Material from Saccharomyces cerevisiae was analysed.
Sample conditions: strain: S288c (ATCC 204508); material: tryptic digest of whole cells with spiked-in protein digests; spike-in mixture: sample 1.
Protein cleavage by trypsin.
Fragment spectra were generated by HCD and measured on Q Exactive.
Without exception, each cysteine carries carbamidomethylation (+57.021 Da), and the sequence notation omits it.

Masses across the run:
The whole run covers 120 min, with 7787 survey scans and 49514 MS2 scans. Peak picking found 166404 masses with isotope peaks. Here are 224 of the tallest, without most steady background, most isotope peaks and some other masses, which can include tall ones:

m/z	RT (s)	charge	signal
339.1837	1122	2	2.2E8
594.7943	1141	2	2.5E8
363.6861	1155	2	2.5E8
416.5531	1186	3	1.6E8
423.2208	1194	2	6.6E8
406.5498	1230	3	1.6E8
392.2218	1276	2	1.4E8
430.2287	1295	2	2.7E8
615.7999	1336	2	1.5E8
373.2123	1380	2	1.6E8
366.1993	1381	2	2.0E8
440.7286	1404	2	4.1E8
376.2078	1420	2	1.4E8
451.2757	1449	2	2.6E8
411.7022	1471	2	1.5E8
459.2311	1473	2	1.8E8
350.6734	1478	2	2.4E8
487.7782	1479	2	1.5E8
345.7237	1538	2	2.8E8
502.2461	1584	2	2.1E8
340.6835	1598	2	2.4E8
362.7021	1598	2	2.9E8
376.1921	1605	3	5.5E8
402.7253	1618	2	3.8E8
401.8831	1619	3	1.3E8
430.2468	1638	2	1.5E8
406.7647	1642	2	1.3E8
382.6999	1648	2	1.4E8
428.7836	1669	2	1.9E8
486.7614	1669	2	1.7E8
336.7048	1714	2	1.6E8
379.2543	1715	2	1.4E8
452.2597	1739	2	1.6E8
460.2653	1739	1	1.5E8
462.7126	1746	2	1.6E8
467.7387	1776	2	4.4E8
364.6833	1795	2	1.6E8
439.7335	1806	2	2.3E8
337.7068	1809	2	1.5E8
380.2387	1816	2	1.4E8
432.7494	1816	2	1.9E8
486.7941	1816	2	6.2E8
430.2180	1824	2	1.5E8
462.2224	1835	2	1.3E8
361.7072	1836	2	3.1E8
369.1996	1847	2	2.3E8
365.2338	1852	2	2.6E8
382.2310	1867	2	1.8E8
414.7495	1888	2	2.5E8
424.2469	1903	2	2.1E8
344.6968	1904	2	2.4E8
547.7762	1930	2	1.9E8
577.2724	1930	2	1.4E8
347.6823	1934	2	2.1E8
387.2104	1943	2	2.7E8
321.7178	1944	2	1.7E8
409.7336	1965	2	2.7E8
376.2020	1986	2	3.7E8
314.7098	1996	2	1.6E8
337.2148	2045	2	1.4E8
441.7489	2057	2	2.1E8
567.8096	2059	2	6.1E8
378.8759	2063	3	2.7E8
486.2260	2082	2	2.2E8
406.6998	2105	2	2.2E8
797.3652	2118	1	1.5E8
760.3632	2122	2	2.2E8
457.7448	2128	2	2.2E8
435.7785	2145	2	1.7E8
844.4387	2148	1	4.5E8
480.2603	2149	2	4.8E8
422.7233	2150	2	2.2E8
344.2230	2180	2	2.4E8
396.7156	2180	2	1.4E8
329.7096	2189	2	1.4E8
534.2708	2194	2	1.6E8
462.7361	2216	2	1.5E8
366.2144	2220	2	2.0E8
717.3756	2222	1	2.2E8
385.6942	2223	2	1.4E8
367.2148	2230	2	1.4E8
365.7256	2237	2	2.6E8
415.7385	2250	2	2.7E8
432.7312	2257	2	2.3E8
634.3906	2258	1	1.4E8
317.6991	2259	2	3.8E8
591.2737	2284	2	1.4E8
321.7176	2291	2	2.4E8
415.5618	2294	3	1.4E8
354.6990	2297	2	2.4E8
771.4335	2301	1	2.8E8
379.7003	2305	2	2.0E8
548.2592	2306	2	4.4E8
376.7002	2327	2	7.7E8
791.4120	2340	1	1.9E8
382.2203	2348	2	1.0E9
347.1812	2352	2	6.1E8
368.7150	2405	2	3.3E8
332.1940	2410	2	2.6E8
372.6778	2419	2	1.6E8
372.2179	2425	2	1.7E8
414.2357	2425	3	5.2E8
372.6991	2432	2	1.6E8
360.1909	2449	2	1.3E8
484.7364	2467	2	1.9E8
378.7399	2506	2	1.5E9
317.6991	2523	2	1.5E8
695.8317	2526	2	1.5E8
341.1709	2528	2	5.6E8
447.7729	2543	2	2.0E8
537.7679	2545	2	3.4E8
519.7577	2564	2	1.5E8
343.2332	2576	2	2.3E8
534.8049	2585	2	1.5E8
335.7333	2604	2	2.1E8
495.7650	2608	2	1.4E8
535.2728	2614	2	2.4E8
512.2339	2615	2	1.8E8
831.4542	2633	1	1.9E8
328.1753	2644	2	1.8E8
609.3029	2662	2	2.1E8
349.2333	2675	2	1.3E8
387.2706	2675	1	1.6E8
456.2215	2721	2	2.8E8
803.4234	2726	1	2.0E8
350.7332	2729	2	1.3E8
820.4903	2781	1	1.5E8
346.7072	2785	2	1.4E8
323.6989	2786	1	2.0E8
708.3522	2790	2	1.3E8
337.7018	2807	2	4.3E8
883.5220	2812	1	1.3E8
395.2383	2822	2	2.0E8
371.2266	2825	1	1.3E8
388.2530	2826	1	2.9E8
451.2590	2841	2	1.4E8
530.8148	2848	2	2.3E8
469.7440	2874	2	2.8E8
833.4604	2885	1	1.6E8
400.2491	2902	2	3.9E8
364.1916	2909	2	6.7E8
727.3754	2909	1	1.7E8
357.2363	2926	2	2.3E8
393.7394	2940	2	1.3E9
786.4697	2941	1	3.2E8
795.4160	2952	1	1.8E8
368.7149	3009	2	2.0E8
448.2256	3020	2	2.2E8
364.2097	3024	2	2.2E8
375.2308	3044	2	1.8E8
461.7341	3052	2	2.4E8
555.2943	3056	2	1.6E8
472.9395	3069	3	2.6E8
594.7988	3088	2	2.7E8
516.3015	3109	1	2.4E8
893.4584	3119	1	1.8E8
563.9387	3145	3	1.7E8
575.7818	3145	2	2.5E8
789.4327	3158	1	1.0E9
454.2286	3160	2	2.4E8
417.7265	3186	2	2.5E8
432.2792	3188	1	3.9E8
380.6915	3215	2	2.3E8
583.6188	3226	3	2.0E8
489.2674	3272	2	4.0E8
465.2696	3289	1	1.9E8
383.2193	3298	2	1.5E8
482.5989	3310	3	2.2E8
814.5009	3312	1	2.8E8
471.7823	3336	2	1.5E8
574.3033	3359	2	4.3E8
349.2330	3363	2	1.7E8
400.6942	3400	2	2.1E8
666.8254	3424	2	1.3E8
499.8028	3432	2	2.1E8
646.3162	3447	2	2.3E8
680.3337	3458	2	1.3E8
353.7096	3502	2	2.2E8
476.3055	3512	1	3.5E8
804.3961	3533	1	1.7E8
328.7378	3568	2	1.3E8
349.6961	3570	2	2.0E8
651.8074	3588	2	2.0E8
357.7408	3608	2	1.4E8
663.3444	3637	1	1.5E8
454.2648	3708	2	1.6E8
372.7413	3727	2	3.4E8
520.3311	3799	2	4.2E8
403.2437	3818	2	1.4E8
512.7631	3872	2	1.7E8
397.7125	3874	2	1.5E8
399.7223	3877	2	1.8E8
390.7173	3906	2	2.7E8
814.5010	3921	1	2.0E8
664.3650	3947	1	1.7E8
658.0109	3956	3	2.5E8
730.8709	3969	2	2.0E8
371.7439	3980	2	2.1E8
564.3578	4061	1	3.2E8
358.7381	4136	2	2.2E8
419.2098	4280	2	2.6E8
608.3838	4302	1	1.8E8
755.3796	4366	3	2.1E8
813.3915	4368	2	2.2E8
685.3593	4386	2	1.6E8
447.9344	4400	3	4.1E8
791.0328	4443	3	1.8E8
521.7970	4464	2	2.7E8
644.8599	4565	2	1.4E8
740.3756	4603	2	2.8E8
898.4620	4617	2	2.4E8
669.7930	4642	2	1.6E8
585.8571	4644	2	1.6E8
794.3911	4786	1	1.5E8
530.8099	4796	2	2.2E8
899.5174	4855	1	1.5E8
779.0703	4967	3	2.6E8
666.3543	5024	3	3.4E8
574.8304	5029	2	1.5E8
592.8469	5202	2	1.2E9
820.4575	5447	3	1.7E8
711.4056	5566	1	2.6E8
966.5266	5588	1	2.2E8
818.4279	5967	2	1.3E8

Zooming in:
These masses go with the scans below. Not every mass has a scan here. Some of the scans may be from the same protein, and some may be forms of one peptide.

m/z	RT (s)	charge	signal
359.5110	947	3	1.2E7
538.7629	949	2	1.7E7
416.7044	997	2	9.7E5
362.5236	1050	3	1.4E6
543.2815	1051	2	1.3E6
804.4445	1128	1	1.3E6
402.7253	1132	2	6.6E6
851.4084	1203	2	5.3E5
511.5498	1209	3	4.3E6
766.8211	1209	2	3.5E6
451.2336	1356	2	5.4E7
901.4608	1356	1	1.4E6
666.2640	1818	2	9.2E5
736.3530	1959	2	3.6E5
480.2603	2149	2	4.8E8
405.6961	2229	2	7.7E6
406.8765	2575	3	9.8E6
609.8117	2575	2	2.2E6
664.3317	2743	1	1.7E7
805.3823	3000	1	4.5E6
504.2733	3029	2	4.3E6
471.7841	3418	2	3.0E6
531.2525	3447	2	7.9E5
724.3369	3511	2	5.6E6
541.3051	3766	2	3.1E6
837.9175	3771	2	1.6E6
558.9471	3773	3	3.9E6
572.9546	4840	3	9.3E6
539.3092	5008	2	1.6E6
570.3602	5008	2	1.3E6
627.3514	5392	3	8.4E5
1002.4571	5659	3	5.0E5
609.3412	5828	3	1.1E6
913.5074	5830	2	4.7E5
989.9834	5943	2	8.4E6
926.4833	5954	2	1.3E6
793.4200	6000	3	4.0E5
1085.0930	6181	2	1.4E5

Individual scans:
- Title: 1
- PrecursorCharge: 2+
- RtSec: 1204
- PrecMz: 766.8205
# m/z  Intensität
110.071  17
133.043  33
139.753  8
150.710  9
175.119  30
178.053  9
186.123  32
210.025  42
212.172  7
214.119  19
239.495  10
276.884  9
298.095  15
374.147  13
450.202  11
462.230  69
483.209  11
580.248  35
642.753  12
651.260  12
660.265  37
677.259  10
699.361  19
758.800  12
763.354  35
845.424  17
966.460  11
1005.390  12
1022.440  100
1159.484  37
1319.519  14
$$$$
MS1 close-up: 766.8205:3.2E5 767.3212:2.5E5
First choice: NVCHGSDSVDSAER
Conf.: 99%
From: Nucleoside diphosphate kinase (YNK1, P36010)
Annotated peaks: y10 = 1022.440 | y4 = 462.230 | y11 = 1159.484 | y12^2 = 660.265 | y11^2 = 580.248 | y7 = 763.354 | Imm-C(cam) = 133.043 | a2 = 186.123 | y1 = 175.119 | b2 = 214.119 | Imm-H = 110.071 | internal CH = 298.095 | y12 = 1319.519 | b3 = 374.147 | y12-H2O^2 = 651.260 | y9^2 = 483.209

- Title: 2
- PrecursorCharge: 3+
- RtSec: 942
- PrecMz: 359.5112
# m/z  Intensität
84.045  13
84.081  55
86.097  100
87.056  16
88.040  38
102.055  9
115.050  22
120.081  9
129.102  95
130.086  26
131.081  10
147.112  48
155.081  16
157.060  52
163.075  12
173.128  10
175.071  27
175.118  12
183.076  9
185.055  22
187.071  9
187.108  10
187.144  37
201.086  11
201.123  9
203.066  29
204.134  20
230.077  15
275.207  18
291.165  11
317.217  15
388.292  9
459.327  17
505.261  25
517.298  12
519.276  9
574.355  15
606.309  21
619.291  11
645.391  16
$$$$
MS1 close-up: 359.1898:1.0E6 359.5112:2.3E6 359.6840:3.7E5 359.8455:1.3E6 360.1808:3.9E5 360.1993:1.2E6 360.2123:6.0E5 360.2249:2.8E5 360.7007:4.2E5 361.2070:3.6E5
First choice: SDDNADALKK
Conf.: 99%
From: Adenylate kinase (ADK1, P07170)
Annotated peaks: Imm-L/I = 86.097 | y1-H2O = 129.102 | Imm-K-NH3 = 84.081 | y1 = 147.112 | Imm-D = 88.040 | b2 = 203.066 | a2 = 175.071 | y1-NH3 = 130.086 | b2-H2O = 185.055 | y2 = 275.207 | y4 = 459.327 | y6 = 645.391 | Imm-N = 87.056 | y5 = 574.355 | y3 = 388.292

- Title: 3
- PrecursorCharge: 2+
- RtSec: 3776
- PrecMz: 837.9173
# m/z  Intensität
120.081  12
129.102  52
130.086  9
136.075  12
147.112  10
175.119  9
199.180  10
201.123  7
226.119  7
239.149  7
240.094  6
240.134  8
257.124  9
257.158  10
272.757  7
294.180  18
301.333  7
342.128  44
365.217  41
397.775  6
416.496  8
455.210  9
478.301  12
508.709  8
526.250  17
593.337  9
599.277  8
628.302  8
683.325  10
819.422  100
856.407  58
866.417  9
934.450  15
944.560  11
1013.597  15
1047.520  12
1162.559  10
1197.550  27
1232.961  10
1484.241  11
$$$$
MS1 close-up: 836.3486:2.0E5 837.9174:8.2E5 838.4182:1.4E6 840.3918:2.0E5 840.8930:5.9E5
First choice: KQQQDLDPEDIAFK
Conf.: 99%
From: Translation machinery-associated protein 7 (TMA7, Q3E764)
Annotated peaks: y7 = 819.422 | b7 = 856.407 | y1-H2O = 129.102 | internal DPE = 342.128 | y3 = 365.217 | b10 = 1197.550 | y2 = 294.180 | internal PEDIA = 526.250 | y8 = 934.450 | y4 = 478.301 | y9 = 1047.520 | Imm-F = 120.081 | y10 = 1162.559 | y1 = 147.112 | b2 = 257.158 | y1-NH3 = 130.086 | internal QQ = 257.124 | internal LDPE = 455.210 | b5 = 628.302 | b10^2 = 599.277 | b2-NH3 = 240.134 | b2-H2O = 239.149

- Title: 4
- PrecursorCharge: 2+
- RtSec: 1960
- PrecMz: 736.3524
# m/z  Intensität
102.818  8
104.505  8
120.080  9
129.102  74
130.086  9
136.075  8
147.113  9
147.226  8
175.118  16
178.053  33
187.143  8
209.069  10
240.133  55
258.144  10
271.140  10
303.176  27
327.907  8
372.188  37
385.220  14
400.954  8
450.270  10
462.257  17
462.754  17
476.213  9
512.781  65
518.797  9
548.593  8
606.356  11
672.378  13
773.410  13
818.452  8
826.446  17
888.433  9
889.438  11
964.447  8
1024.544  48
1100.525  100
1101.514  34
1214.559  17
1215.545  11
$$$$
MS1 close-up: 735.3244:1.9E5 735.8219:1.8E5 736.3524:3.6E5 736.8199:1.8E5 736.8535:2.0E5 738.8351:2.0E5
First choice: EKNPDDEVIEQR
Conf.: 99%
From: Peptidyl-prolyl cis-trans isomerase CYP7 (CPR7, P47103)
Annotated peaks: y9 = 1100.525 | b2-H2O = 240.133 | b3 = 372.188 | y2 = 303.176 | y10 = 1214.559 | y1 = 175.118 | y6 = 773.410 | b2 = 258.144 | y7 = 888.433

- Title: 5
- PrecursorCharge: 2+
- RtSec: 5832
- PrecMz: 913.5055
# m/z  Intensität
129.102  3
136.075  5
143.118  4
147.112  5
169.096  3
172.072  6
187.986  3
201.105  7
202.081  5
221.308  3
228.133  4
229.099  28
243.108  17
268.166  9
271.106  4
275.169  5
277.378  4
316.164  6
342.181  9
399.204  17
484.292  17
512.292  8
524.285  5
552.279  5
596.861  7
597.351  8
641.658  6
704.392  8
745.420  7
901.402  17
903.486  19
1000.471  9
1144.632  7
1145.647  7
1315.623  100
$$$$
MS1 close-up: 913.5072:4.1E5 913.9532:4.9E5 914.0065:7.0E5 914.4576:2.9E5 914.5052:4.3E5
First choice: GNAIVNLLQSAGVNTVQK
Conf.: 90%
From: Pre-rRNA-processing protein IPI3 (IPI3, P53877)
Annotated peaks: y9 = 903.486 | b3 = 243.108 | y7 = 745.420 | y11 = 1144.632 | b2 = 172.072 | b6-NH3 = 552.279 | y1 = 147.112 | y2 = 275.169 | y1-H2O = 129.102

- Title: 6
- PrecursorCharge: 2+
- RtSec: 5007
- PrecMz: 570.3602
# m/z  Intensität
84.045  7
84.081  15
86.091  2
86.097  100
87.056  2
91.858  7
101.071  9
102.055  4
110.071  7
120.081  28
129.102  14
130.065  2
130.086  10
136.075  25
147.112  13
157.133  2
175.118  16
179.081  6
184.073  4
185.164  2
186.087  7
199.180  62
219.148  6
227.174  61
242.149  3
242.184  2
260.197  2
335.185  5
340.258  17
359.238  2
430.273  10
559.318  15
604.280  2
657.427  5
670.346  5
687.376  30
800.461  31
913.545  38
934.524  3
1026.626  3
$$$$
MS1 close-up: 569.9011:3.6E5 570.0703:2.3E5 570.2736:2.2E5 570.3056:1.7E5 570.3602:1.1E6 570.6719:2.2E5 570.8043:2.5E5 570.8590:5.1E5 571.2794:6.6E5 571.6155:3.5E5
First choice: ILLLQEAALR
Conf.: 99%
From: Histone acetyltransferase GCN5 (GCN5, Q03330)
Annotated peaks: Imm-L/I = 86.097 | a2 = 199.180 | b2 = 227.174 | y8 = 913.545 | y7 = 800.461 | y6 = 687.376 | b3 = 340.258 | y1 = 175.118 | y5 = 559.318 | y4 = 430.273 | Imm-Q = 101.071 | Imm-E-H2O = 84.045 | y6-NH3 = 670.346 | y6-H2O^2 = 335.185 | Imm-E = 102.055 | internal LQ = 242.149 | y9 = 1026.626 | y3 = 359.238

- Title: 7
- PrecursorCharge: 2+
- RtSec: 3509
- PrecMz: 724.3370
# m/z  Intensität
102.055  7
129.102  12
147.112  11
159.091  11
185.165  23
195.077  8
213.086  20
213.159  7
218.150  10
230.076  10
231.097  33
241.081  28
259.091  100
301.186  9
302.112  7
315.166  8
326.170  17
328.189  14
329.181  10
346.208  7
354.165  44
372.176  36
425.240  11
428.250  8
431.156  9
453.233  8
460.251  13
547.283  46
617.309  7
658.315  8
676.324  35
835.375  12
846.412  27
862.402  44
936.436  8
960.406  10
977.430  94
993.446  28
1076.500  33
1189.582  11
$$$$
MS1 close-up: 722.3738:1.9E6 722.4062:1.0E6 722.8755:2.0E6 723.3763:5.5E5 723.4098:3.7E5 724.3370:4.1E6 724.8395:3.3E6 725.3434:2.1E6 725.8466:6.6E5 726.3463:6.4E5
First choice: EELVDWESNQAK
Conf.: 99%
From: Nucleoside diphosphate kinase (YNK1, P36010)
Annotated peaks: b2 = 259.091 | y8 = 977.430 | y5 = 547.283 | y7 = 862.402 | b3-H2O = 354.165 | b3 = 372.176 | y6 = 676.324 | a2 = 231.097 | y9 = 1076.500 | b2-H2O = 241.081 | internal LV-CO = 185.165 | internal LVD = 328.189 | y4 = 460.251 | y1-H2O = 129.102 | Imm-W = 159.091 | y1 = 147.112 | y10 = 1189.582 | y3-NH3 = 329.181 | y2 = 218.150 | y8-NH3 = 960.406 | internal DWE = 431.156 | y6-H2O = 658.315 | b4-H2O = 453.233 | internal DW = 302.112 | y3 = 346.208 | internal LV = 213.159 | a1 = 102.055

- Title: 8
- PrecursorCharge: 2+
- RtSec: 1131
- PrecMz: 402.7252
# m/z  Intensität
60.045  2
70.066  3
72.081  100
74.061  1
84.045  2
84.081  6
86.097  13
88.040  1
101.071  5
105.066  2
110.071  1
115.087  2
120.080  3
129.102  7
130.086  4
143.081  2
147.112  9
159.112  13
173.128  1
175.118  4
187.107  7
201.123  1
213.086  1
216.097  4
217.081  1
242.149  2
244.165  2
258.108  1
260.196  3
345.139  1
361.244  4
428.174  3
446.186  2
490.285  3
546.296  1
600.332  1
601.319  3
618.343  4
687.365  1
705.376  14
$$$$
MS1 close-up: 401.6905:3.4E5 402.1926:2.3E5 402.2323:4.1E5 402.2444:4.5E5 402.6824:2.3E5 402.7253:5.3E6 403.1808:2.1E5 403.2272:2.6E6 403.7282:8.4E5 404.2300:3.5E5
First choice: VSQETIK
Conf.: 99%
From: Glutaredoxin-1 (GRX1, P25373)
Annotated peaks: Imm-V = 72.081 | y6 = 705.376 | Imm-L/I = 86.097 | a2 = 159.112 | y1 = 147.112 | y1-H2O = 129.102 | b2 = 187.107 | Imm-K-NH3 = 84.081 | Imm-Q = 101.071 | y1-NH3 = 130.086 | internal SQ = 216.097 | y5 = 618.343 | y3 = 361.244 | y4 = 490.285 | y5-NH3 = 601.319 | y2 = 260.196 | internal SQET = 446.186 | Imm-S = 60.045 | Imm-E-H2O = 84.045 | y5-H2O = 600.332 | y6-H2O = 687.365 | internal QE = 258.108 | internal SQE = 345.139 | Imm-T = 74.061

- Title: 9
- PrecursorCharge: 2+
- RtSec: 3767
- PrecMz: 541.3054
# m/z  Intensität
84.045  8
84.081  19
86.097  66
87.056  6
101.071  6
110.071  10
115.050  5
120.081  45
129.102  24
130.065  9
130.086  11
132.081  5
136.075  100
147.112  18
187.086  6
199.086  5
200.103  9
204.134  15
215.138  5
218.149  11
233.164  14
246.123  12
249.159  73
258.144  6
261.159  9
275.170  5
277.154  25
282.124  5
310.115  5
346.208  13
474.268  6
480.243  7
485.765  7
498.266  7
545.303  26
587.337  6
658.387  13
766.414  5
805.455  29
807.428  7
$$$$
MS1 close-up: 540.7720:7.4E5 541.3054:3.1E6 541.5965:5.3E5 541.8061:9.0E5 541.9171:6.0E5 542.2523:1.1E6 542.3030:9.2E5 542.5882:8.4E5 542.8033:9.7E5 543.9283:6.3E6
First choice: YLFIAQAQK
Conf.: 99%
From: Pre-rRNA-processing protein IPI3 (IPI3, P53877)
Annotated peaks: Imm-Y = 136.075 | a2 = 249.159 | Imm-L/I = 86.097 | Imm-F = 120.081 | y7 = 805.455 | y5 = 545.303 | b2 = 277.154 | y1-H2O = 129.102 | Imm-K-NH3 = 84.081 | y1 = 147.112 | internal LF-CO = 233.164 | y6 = 658.387 | y3 = 346.208 | y1-NH3 = 130.086 | internal AQ = 200.103 | internal LF = 261.159 | Imm-Q-NH3 = 84.045 | Imm-Q = 101.071 | y4 = 474.268 | y2-NH3 = 258.144 | y2 = 275.170

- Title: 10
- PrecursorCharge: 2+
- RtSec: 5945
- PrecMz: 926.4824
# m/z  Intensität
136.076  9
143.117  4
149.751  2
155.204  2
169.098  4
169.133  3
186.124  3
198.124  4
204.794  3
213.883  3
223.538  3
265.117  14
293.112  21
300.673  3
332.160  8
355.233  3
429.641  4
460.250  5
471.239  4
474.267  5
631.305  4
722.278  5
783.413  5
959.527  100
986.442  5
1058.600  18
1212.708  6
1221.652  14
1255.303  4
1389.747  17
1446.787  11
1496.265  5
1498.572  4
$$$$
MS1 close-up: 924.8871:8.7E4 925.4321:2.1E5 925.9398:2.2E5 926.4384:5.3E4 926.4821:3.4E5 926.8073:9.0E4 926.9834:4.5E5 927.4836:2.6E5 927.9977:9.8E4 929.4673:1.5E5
First choice: YELGPAYVPQLFTPTR
Conf.: 90%
From: Endopolyphosphatase (PPN1, Q04119)
Annotated peaks: y8 = 959.527 | b2 = 293.112 | y9 = 1058.600 | y12 = 1389.747 | a2 = 265.117 | y10 = 1221.652 | y13 = 1446.787 | Imm-Y = 136.076 | internal PAY = 332.160 | y4 = 474.267 | b6 = 631.305 | internal PA = 169.098

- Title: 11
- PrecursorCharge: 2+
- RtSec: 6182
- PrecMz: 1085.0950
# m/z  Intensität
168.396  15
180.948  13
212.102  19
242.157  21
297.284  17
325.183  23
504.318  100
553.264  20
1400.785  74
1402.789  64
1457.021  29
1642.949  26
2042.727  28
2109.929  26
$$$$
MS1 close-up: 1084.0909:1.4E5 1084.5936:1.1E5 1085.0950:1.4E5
First choice: NPLNSGLAPLSPSTSNIPFLK picked at isotope +2
Conf.: 60%
From: Transcriptional activator/repressor GIS1 (GIS1, Q03833), if the peptide is right
Annotated peaks: y4 = 504.318 | y13 = 1400.785 | b3 = 325.183 | b2 = 212.102

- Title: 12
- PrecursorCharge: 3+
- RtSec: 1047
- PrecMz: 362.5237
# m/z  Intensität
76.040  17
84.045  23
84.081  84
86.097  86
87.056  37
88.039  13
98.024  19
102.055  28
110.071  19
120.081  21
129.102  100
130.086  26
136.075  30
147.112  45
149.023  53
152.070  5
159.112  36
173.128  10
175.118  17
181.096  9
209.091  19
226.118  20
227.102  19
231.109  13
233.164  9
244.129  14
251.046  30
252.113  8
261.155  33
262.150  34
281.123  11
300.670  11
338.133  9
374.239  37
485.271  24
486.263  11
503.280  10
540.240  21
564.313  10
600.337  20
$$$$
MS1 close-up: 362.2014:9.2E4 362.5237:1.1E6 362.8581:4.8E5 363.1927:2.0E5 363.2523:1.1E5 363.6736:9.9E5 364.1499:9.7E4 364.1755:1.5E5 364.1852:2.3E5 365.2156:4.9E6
First choice: NNKEPELNK
Conf.: 99%
From: FACT complex subunit SPT16 (SPT16, P32558)
Annotated peaks: y1-H2O = 129.102 | Imm-L/I = 86.097 | Imm-K-NH3 = 84.081 | y1 = 147.112 | y3 = 374.239 | a1 = 87.056 | y2 = 261.155 | Imm-E = 102.055 | y1-NH3 = 130.086 | y4-H2O = 485.271 | Imm-E-H2O = 84.045 | y5 = 600.337 | y2-NH3 = 244.129 | y5^2 = 300.670 | y8^2 = 486.263 | y4 = 503.280

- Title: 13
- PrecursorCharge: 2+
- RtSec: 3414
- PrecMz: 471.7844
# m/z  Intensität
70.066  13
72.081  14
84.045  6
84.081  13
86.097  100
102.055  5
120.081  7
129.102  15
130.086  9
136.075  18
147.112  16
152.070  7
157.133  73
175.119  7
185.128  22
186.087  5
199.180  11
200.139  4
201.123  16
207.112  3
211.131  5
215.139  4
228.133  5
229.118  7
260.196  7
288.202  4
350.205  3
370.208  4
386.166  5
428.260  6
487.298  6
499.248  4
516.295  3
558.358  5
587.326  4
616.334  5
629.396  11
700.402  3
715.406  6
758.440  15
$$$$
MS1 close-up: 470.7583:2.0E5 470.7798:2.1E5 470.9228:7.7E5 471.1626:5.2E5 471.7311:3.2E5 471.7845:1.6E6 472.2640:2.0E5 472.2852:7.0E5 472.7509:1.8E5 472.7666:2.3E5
First choice: ALEAANIIK
Conf.: 99%
From: Peptidyl-prolyl cis-trans isomerase CYP7 (CPR7, P47103)
Annotated peaks: Imm-L/I = 86.097 | a2 = 157.133 | b2 = 185.128 | y1 = 147.112 | y7 = 758.440 | y1-H2O = 129.102 | Imm-K-NH3 = 84.081 | y6 = 629.396 | y1-NH3 = 130.086 | y2 = 260.196 | Imm-E-H2O = 84.045 | Imm-E = 102.055 | internal NI = 228.133 | internal EAAN = 386.166 | internal AN = 186.087 | y5 = 558.358 | internal NI-CO = 200.139 | internal AANI = 370.208

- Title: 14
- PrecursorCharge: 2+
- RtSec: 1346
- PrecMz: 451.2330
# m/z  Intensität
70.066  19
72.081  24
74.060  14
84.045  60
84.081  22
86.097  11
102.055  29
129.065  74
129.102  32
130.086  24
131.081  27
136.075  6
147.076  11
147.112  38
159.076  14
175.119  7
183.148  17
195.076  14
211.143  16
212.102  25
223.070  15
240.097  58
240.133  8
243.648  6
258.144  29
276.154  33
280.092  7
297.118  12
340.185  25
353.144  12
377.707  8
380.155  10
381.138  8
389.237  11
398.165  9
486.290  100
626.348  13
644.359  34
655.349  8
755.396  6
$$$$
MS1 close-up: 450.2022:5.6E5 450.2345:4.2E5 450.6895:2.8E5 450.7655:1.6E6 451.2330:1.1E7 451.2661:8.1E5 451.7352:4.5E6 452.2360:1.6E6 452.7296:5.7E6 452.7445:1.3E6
First choice: EQGTPLEK
Conf.: 99%
From: Adenylate kinase (ADK1, P07170)
Annotated peaks: y4 = 486.290 | Imm-E-H2O = 84.045 | b2-H2O = 240.097 | y1 = 147.112 | y6 = 644.359 | y2 = 276.154 | y1-H2O = 129.102 | a1 = 102.055 | y2-H2O = 258.144 | internal GT-CO = 131.081 | internal PLE = 340.185 | y1-NH3 = 130.086 | Imm-K-NH3 = 84.081 | Imm-P = 70.066 | internal PL-CO = 183.148 | internal PL = 211.143 | Imm-T = 74.060 | internal GT = 159.076 | y6-H2O = 626.348 | b3-H2O = 297.118 | y3 = 389.237 | Imm-L/I = 86.097 | b4-H2O = 398.165 | y7-H2O^2 = 377.707 | y4^2 = 243.648 | y7-NH3 = 755.396

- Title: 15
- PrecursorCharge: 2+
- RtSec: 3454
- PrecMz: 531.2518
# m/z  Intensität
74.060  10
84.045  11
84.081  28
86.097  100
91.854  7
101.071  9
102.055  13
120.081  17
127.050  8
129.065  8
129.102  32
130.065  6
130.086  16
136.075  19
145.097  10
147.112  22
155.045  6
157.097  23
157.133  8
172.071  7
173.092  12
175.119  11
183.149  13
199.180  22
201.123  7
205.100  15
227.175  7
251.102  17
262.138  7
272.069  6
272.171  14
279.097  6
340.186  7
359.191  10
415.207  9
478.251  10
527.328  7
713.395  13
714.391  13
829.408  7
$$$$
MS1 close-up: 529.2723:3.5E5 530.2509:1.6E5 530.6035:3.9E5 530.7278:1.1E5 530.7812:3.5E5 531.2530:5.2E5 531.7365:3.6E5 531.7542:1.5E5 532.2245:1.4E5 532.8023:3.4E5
First choice: TMPIEMPDK
Conf.: 99%
From: Endopolyphosphatase (PPN1, Q04119)
Annotated peaks: Imm-L/I = 86.097 | y1-H2O = 129.102 | Imm-K-NH3 = 84.081 | y1 = 147.112 | y1-NH3 = 130.086 | a2 = 205.100 | Imm-E = 102.055 | Imm-E-H2O = 84.045 | y3 = 359.191 | a1 = 74.060 | y7^2 = 415.207 | internal PIE = 340.186 | y2 = 262.138 | y7 = 829.408

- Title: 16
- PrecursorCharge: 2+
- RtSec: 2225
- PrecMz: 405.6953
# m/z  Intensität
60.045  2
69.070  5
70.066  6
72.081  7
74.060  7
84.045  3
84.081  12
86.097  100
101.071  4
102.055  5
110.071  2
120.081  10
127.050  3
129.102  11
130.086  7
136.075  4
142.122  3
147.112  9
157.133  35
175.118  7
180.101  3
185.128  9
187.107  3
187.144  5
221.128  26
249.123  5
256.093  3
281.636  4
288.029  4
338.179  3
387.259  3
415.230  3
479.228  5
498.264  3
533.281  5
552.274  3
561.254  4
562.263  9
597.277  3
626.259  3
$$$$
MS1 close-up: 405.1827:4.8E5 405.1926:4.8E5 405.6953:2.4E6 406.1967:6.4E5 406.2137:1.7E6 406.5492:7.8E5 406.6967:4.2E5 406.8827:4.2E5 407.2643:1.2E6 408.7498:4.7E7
First choice: ALM[Oxidation]ANM[Oxidation]K
Conf.: 98%
From: Translation machinery-associated protein 7 (TMA7, Q3E764)
Annotated peaks: Imm-L/I = 86.097 | a2 = 157.133 | Imm-K-NH3 = 84.081 | y1-H2O = 129.102 | b2 = 185.128 | y1 = 147.112 | y5-CH4SO = 562.263 | y1-NH3 = 130.086 | y4 = 479.228 | y5 = 626.259 | y4-CH4SO = 415.230

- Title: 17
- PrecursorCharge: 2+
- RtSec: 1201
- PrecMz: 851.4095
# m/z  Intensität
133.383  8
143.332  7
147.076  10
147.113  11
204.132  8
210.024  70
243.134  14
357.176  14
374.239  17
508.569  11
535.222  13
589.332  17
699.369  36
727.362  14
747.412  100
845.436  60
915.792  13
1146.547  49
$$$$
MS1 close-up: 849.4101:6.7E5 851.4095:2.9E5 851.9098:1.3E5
First choice: IENAQGSGNNQNTQVK
Conf.: 90%
From: tRNA ligase (TRL1, P09880)
Annotated peaks: y11 = 1146.547 | y5 = 589.332 | y3 = 374.239 | b3 = 357.176 | b2 = 243.134 | y1 = 147.113

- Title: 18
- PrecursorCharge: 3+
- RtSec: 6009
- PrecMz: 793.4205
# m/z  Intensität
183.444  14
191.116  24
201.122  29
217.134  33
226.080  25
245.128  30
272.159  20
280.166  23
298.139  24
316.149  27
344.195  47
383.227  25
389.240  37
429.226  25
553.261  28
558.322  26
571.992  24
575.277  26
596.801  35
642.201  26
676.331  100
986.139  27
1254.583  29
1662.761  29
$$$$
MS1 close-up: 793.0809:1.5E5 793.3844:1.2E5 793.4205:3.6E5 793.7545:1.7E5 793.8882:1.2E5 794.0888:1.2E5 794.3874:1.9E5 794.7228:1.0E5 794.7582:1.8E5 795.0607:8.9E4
First choice: AFENLKPLLPPFSELQYNEK picked at isotope +1
Conf.: 60%
From: COMPASS component BRE2 (BRE2, P43132), if the peptide is right
Annotated peaks: y11^2 = 676.331 | y10 = 1254.583 | y4 = 553.261 | b5 = 575.277 | a2 = 191.116

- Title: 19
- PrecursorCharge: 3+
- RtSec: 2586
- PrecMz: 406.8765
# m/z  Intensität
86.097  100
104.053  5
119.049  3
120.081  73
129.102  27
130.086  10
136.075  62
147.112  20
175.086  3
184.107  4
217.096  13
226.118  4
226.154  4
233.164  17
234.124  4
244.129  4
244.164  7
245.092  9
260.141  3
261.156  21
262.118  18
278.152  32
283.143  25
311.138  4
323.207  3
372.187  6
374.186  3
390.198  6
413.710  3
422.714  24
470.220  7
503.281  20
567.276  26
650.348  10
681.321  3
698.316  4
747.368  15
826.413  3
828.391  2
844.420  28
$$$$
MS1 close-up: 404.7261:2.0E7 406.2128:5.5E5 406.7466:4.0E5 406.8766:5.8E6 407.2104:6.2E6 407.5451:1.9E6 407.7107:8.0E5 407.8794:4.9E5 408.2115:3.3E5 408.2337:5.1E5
First choice: IFNPPKEDMK
Conf.: 99%
From: Adenylate kinase (ADK1, P07170)
Annotated peaks: Imm-L/I = 86.097 | Imm-F = 120.081 | y2 = 278.152 | y7 = 844.420 | y1-H2O = 129.102 | internal PPKED = 567.276 | y7^2 = 422.714 | b2 = 261.156 | y1 = 147.112 | internal FN = 262.118 | a2 = 233.164 | y6 = 747.368 | y1-NH3 = 130.086 | internal PKED = 470.220 | Imm-M = 104.053 | internal PPKEDM = 698.316 | internal FN-CO = 234.124 | internal PK = 226.154 | internal PPK = 323.207 | y7-H2O = 826.413 | y2-H2O = 260.141 | y6^2 = 374.186 | y7-H2O^2 = 413.710

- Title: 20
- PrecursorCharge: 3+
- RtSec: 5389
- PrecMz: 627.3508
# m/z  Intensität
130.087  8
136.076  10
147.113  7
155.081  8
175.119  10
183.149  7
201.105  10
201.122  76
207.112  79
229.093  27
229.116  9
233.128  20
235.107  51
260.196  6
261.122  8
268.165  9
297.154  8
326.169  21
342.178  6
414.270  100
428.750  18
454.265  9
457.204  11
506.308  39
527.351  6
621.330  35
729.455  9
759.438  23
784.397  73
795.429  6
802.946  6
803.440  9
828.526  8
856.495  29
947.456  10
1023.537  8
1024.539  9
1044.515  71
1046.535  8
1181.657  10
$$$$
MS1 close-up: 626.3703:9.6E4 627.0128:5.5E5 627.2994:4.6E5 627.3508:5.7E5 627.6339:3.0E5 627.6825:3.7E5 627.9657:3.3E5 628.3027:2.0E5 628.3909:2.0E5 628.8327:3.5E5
First choice: DLNNIKPIDPMTIPGLK picked at isotope +1
Conf.: 99%
From: Histone acetyltransferase GCN5 (GCN5, Q03330)
Annotated peaks: y4 = 414.270 | a2 = 201.122 | precursor-NH3^3 = 621.330 | y8 = 856.495 | internal NN = 229.093 | y7 = 759.438 | internal PID = 326.169 | y8^2 = 428.750 | b4 = 457.204 | y11 = 1181.657 | internal IPG = 268.165 | b2 = 229.116 | b9+i = 1024.539 | internal KPID = 454.265 | y1-NH3 = 130.087 | internal PG = 155.081 | b9 = 1023.537 | y1 = 147.113 | y5 = 527.351 | b7 = 795.429 | internal LNN = 342.178 | y2 = 260.196

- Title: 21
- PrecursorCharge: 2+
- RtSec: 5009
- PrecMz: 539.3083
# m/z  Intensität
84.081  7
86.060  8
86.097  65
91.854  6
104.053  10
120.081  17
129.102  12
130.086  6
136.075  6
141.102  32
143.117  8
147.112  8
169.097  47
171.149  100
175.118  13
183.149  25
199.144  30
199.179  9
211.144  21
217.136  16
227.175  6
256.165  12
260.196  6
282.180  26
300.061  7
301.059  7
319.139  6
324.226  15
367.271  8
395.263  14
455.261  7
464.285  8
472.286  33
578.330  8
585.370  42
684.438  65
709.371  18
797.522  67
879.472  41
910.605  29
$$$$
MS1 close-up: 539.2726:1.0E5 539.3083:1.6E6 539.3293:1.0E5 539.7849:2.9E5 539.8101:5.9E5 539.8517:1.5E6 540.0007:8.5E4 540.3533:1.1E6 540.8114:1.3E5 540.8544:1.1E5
First choice: VVGIMNGFLK
Conf.: 99%
From: tRNA ligase (TRL1, P09880)
Annotated peaks: a2 = 171.149 | Imm-L/I = 86.097 | y8 = 879.472 | b2 = 199.144 | y6 = 709.371 | Imm-F = 120.081 | b3 = 256.165 | y1-H2O = 129.102 | Imm-M = 104.053 | y5 = 578.330 | y1 = 147.112 | y4 = 464.285 | Imm-K-NH3 = 84.081 | y2 = 260.196 | internal NGF = 319.139 | y1-NH3 = 130.086

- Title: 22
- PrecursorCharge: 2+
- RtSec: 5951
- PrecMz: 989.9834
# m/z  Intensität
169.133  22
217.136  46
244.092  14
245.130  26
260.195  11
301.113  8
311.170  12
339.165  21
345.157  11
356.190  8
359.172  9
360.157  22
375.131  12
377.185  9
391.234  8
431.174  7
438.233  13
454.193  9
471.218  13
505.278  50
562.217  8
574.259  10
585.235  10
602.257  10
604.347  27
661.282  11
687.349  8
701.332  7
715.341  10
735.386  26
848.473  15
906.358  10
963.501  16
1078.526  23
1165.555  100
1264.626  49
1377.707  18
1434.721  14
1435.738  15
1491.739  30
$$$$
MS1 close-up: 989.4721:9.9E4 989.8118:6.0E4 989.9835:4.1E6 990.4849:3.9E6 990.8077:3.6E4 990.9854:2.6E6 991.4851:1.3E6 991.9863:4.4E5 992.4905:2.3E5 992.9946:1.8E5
First choice: IMDQGGLVSDDIMVNMIK
Conf.: 99%
From: Adenylate kinase (ADK1, P07170)
Annotated peaks: y10 = 1165.555 | y4 = 505.278 | y11 = 1264.626 | a2 = 217.136 | y14 = 1491.739 | y5 = 604.347 | b2 = 245.130 | y6 = 735.386 | y9 = 1078.526 | b3 = 360.157 | y12 = 1377.707 | y8 = 963.501 | y7 = 848.473 | y13 = 1434.721 | internal DQ = 244.092 | internal MDQ = 375.131 | y2 = 260.195 | internal MVN = 345.157 | b7 = 715.341 | a6 = 574.259 | b6 = 602.257 | b6-NH3 = 585.235 | internal NMI = 359.172 | a7 = 687.349 | internal DQG = 301.113 | y3 = 391.234 | internal QGGL = 356.190 | internal SDDI = 431.174

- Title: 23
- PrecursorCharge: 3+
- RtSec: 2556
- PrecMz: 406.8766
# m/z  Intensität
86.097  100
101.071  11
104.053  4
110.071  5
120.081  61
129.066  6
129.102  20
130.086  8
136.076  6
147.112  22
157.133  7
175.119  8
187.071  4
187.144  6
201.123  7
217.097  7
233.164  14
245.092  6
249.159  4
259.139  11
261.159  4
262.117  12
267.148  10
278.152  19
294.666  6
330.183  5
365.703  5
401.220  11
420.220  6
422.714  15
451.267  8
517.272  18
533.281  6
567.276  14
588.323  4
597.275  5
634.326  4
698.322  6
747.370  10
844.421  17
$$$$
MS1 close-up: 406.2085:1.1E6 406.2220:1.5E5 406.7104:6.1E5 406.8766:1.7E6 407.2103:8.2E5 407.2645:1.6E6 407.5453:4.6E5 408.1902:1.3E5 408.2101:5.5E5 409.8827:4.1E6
The same precursor as scan 19. Shared peaks include scan 19's b2, y1, y2, y6, y7 and y7^2.
First choice: IFNPPKEDMK
Conf.: 99%
From: Adenylate kinase (ADK1, P07170)
Annotated peaks: Imm-L/I = 86.097 | Imm-F = 120.081 | y1 = 147.112 | y1-H2O = 129.102 | y2 = 278.152 | y7 = 844.421 | y7^2 = 422.714 | a2 = 233.164 | internal PPKED = 567.276 | internal FN = 262.117 | y6 = 747.370 | y1-NH3 = 130.086 | b2 = 261.159 | Imm-M = 104.053

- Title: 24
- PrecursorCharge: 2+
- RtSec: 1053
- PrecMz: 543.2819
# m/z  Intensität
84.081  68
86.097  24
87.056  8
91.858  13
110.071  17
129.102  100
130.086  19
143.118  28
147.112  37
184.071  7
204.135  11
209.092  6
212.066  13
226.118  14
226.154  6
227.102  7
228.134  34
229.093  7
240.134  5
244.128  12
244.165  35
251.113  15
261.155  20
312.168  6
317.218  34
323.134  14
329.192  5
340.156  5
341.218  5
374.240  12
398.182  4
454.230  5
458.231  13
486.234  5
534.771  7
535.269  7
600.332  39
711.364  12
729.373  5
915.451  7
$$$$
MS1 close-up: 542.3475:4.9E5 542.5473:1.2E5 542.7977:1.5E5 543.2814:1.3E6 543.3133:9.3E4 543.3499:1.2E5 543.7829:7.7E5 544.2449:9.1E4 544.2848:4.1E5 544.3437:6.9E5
The same neutral mass as scan 12, at another charge and at about the same time. Shared peaks include that scan's y1, y2, y3 and y5.
First choice: NNKEPELNK
Conf.: 99%
From: FACT complex subunit SPT16 (SPT16, P32558)
Annotated peaks: y1-H2O = 129.102 | Imm-K-NH3 = 84.081 | y5 = 600.332 | y1 = 147.112 | Imm-L/I = 86.097 | y2 = 261.155 | y1-NH3 = 130.086 | a4 = 458.231 | b2-NH3 = 212.066 | y6-H2O = 711.364 | y3 = 374.240 | y2-NH3 = 244.128 | a1 = 87.056 | precursor-NH3^2+i = 535.269 | precursor-NH3^2 = 534.771 | b2 = 229.093 | internal PELN = 454.230 | b4 = 486.234 | a3 = 329.192 | y6 = 729.373 | b3-NH3 = 340.156

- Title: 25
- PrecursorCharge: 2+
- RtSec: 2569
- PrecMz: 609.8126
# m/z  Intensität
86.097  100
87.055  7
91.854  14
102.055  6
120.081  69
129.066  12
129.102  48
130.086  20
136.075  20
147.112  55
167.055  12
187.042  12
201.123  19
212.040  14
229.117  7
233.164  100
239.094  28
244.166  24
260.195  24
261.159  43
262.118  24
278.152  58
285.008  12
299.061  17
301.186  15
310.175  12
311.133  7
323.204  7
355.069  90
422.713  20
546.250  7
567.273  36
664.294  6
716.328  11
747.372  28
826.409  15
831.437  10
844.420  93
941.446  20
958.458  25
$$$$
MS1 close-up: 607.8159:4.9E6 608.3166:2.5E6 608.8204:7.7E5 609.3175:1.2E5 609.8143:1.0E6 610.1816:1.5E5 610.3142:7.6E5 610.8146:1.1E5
The same neutral mass as scan 23, in a different charge state and at about the same time. The peaks in common include scan 23's b2, y1, y2, y6, y7 and y7^2.
First choice: IFNPPKEDMK
Conf.: 99%
From: Adenylate kinase (ADK1, P07170)
Annotated peaks: a2 = 233.164 | Imm-L/I = 86.097 | y7 = 844.420 | Imm-F = 120.081 | y2 = 278.152 | y1 = 147.112 | y1-H2O = 129.102 | b2 = 261.159 | internal PPKED = 567.273 | y6 = 747.372 | y8 = 958.458 | internal FN = 262.118 | y7^2 = 422.713 | y1-NH3 = 130.086 | y7-H2O = 826.409 | Imm-N = 87.055 | internal PPK = 323.204 | Imm-E = 102.055

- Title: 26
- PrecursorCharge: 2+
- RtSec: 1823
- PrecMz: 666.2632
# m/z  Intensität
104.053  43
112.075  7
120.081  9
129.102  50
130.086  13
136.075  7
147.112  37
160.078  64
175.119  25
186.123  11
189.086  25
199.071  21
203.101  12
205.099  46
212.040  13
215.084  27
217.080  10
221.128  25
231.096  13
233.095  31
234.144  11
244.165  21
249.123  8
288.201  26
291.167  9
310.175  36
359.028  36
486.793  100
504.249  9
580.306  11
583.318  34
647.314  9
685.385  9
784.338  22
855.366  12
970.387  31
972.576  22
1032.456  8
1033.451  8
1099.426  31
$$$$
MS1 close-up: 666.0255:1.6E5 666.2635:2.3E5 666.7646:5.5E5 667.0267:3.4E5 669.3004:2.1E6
First choice: MTEDCDNGVYK
Conf.: 99%
From: Urea amidolyase (DUR1,2, P32528)
Annotated peaks: y1-H2O = 129.102 | a2 = 205.099 | Imm-M = 104.053 | y1 = 147.112 | y2 = 310.175 | y9 = 1099.426 | b2 = 233.095 | y8 = 970.387 | b2-H2O = 215.084 | y1-NH3 = 130.086 | y7 = 855.366 | y5 = 580.306 | Imm-Y = 136.075

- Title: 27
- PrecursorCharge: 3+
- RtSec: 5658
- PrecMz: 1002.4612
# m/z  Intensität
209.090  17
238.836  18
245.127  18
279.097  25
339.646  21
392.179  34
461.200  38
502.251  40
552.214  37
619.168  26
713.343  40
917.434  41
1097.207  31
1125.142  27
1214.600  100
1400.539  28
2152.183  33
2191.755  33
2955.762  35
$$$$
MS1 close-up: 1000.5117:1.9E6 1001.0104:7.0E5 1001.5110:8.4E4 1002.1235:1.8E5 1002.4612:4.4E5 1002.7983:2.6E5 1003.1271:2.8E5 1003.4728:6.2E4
First choice: unassigned

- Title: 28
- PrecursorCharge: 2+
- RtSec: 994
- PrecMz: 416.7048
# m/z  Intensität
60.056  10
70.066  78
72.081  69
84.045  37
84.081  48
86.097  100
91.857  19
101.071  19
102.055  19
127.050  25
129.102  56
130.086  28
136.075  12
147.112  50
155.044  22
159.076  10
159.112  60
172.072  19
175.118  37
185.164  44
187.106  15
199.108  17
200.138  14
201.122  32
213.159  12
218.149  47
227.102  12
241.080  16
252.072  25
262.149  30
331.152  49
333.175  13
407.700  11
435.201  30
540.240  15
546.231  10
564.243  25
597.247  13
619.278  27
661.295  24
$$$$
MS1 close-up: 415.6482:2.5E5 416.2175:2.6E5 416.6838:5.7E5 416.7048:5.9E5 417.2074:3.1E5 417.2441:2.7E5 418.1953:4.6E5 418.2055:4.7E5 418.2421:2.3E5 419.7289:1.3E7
First choice: QEELDAK
Conf.: 90%
From: Acetolactate synthase catalytic subunit, mitochondrial (ILV2, P07342)
Annotated peaks: Imm-L/I = 86.097 | y1-H2O = 129.102 | y1 = 147.112 | Imm-K-NH3 = 84.081 | y2 = 218.149 | Imm-E-H2O = 84.045 | y2-NH3 = 201.122 | y1-NH3 = 130.086 | a1 = 101.071 | Imm-E = 102.055 | b2-NH3 = 241.080 | y2-H2O = 200.138 | y3 = 333.175 | b5-H2O = 597.247 | precursor-H2O^2 = 407.700

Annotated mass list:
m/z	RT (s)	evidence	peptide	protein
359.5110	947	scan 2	SDDNADALKK	ADK1
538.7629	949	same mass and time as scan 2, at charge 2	SDDNADALKK	ADK1
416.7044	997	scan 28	QEELDAK	ILV2
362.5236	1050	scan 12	NNKEPELNK	SPT16
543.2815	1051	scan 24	NNKEPELNK	SPT16
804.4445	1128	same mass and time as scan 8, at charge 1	VSQETIK	GRX1
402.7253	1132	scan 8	VSQETIK	GRX1
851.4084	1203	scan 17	IENAQGSGNNQNTQVK	TRL1
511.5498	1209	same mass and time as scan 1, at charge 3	NVCHGSDSVDSAER	YNK1
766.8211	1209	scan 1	NVCHGSDSVDSAER	YNK1
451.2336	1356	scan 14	EQGTPLEK	ADK1
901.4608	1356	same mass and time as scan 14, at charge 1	EQGTPLEK	ADK1
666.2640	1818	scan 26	MTEDCDNGVYK	DUR1,2
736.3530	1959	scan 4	EKNPDDEVIEQR	CPR7
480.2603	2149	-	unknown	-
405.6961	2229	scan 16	ALM[Oxidation]ANM[Oxidation]K	TMA7
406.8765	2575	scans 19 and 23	IFNPPKEDMK	ADK1
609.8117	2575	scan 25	IFNPPKEDMK	ADK1
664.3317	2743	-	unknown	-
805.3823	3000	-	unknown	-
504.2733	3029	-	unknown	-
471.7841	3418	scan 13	ALEAANIIK	CPR7
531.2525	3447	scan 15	TMPIEMPDK	PPN1
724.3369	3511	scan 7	EELVDWESNQAK	YNK1
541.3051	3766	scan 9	YLFIAQAQK	IPI3
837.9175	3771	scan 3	KQQQDLDPEDIAFK	TMA7
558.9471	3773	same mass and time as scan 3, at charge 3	KQQQDLDPEDIAFK	TMA7
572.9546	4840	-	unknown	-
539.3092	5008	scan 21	VVGIMNGFLK	TRL1
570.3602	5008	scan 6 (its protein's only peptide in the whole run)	ILLLQEAALR	GCN5 (rests on one peptide)
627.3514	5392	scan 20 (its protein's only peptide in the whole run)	DLNNIKPIDPMTIPGLK picked at isotope +1	GCN5 (rests on one peptide)
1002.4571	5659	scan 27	unknown	-
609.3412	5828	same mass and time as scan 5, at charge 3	GNAIVNLLQSAGVNTVQK	IPI3
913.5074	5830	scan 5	GNAIVNLLQSAGVNTVQK	IPI3
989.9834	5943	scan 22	IMDQGGLVSDDIMVNMIK	ADK1
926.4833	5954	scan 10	YELGPAYVPQLFTPTR	PPN1
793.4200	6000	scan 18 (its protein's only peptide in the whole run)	AFENLKPLLPPFSELQYNEK picked at isotope +1 (uncertain)	BRE2, if the peptide is right (rests on one peptide)
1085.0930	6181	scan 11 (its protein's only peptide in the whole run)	NPLNSGLAPLSPSTSNIPFLK picked at isotope +2 (uncertain)	GIS1, if the peptide is right (rests on one peptide)

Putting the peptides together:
- Scans 1 and 7: 2 peptides of Nucleoside diphosphate kinase (YNK1, P36010). These scans cover residues 116-129 and 138-149 of its 153 residues.
- Scans 2, 14, 19, 22, 23 and 25: 4 peptides of Adenylate kinase (ADK1, P07170). These scans cover residues 58-75, 109-116, 147-156 and 168-177 of its 222 residues.
- Scans 3 and 16: 2 peptides of Translation machinery-associated protein 7 (TMA7, Q3E764). These scans cover residues 17-30 and 42-48 of its 64 residues.
- Scans 4 and 13: 2 peptides of Peptidyl-prolyl cis-trans isomerase CYP7 (CPR7, P47103). These scans cover residues 236-244 and 358-369 of its 393 residues.
- Scans 5 and 9: 2 peptides of Pre-rRNA-processing protein IPI3 (IPI3, P53877). These scans cover residues 44-52 and 291-308 of its 555 residues.
- Scans 6 and 20: 2 peptides of Histone acetyltransferase GCN5 (GCN5, Q03330). These scans cover residues 266-275 and 296-312 of its 439 residues.
- Scans 10 and 15: 2 peptides of Endopolyphosphatase (PPN1, Q04119). These scans cover residues 571-595 of its 674 residues.
- Scans 17 and 21: 2 peptides of tRNA ligase (TRL1, P09880). These scans cover residues 528-537 and 710-725 of its 827 residues.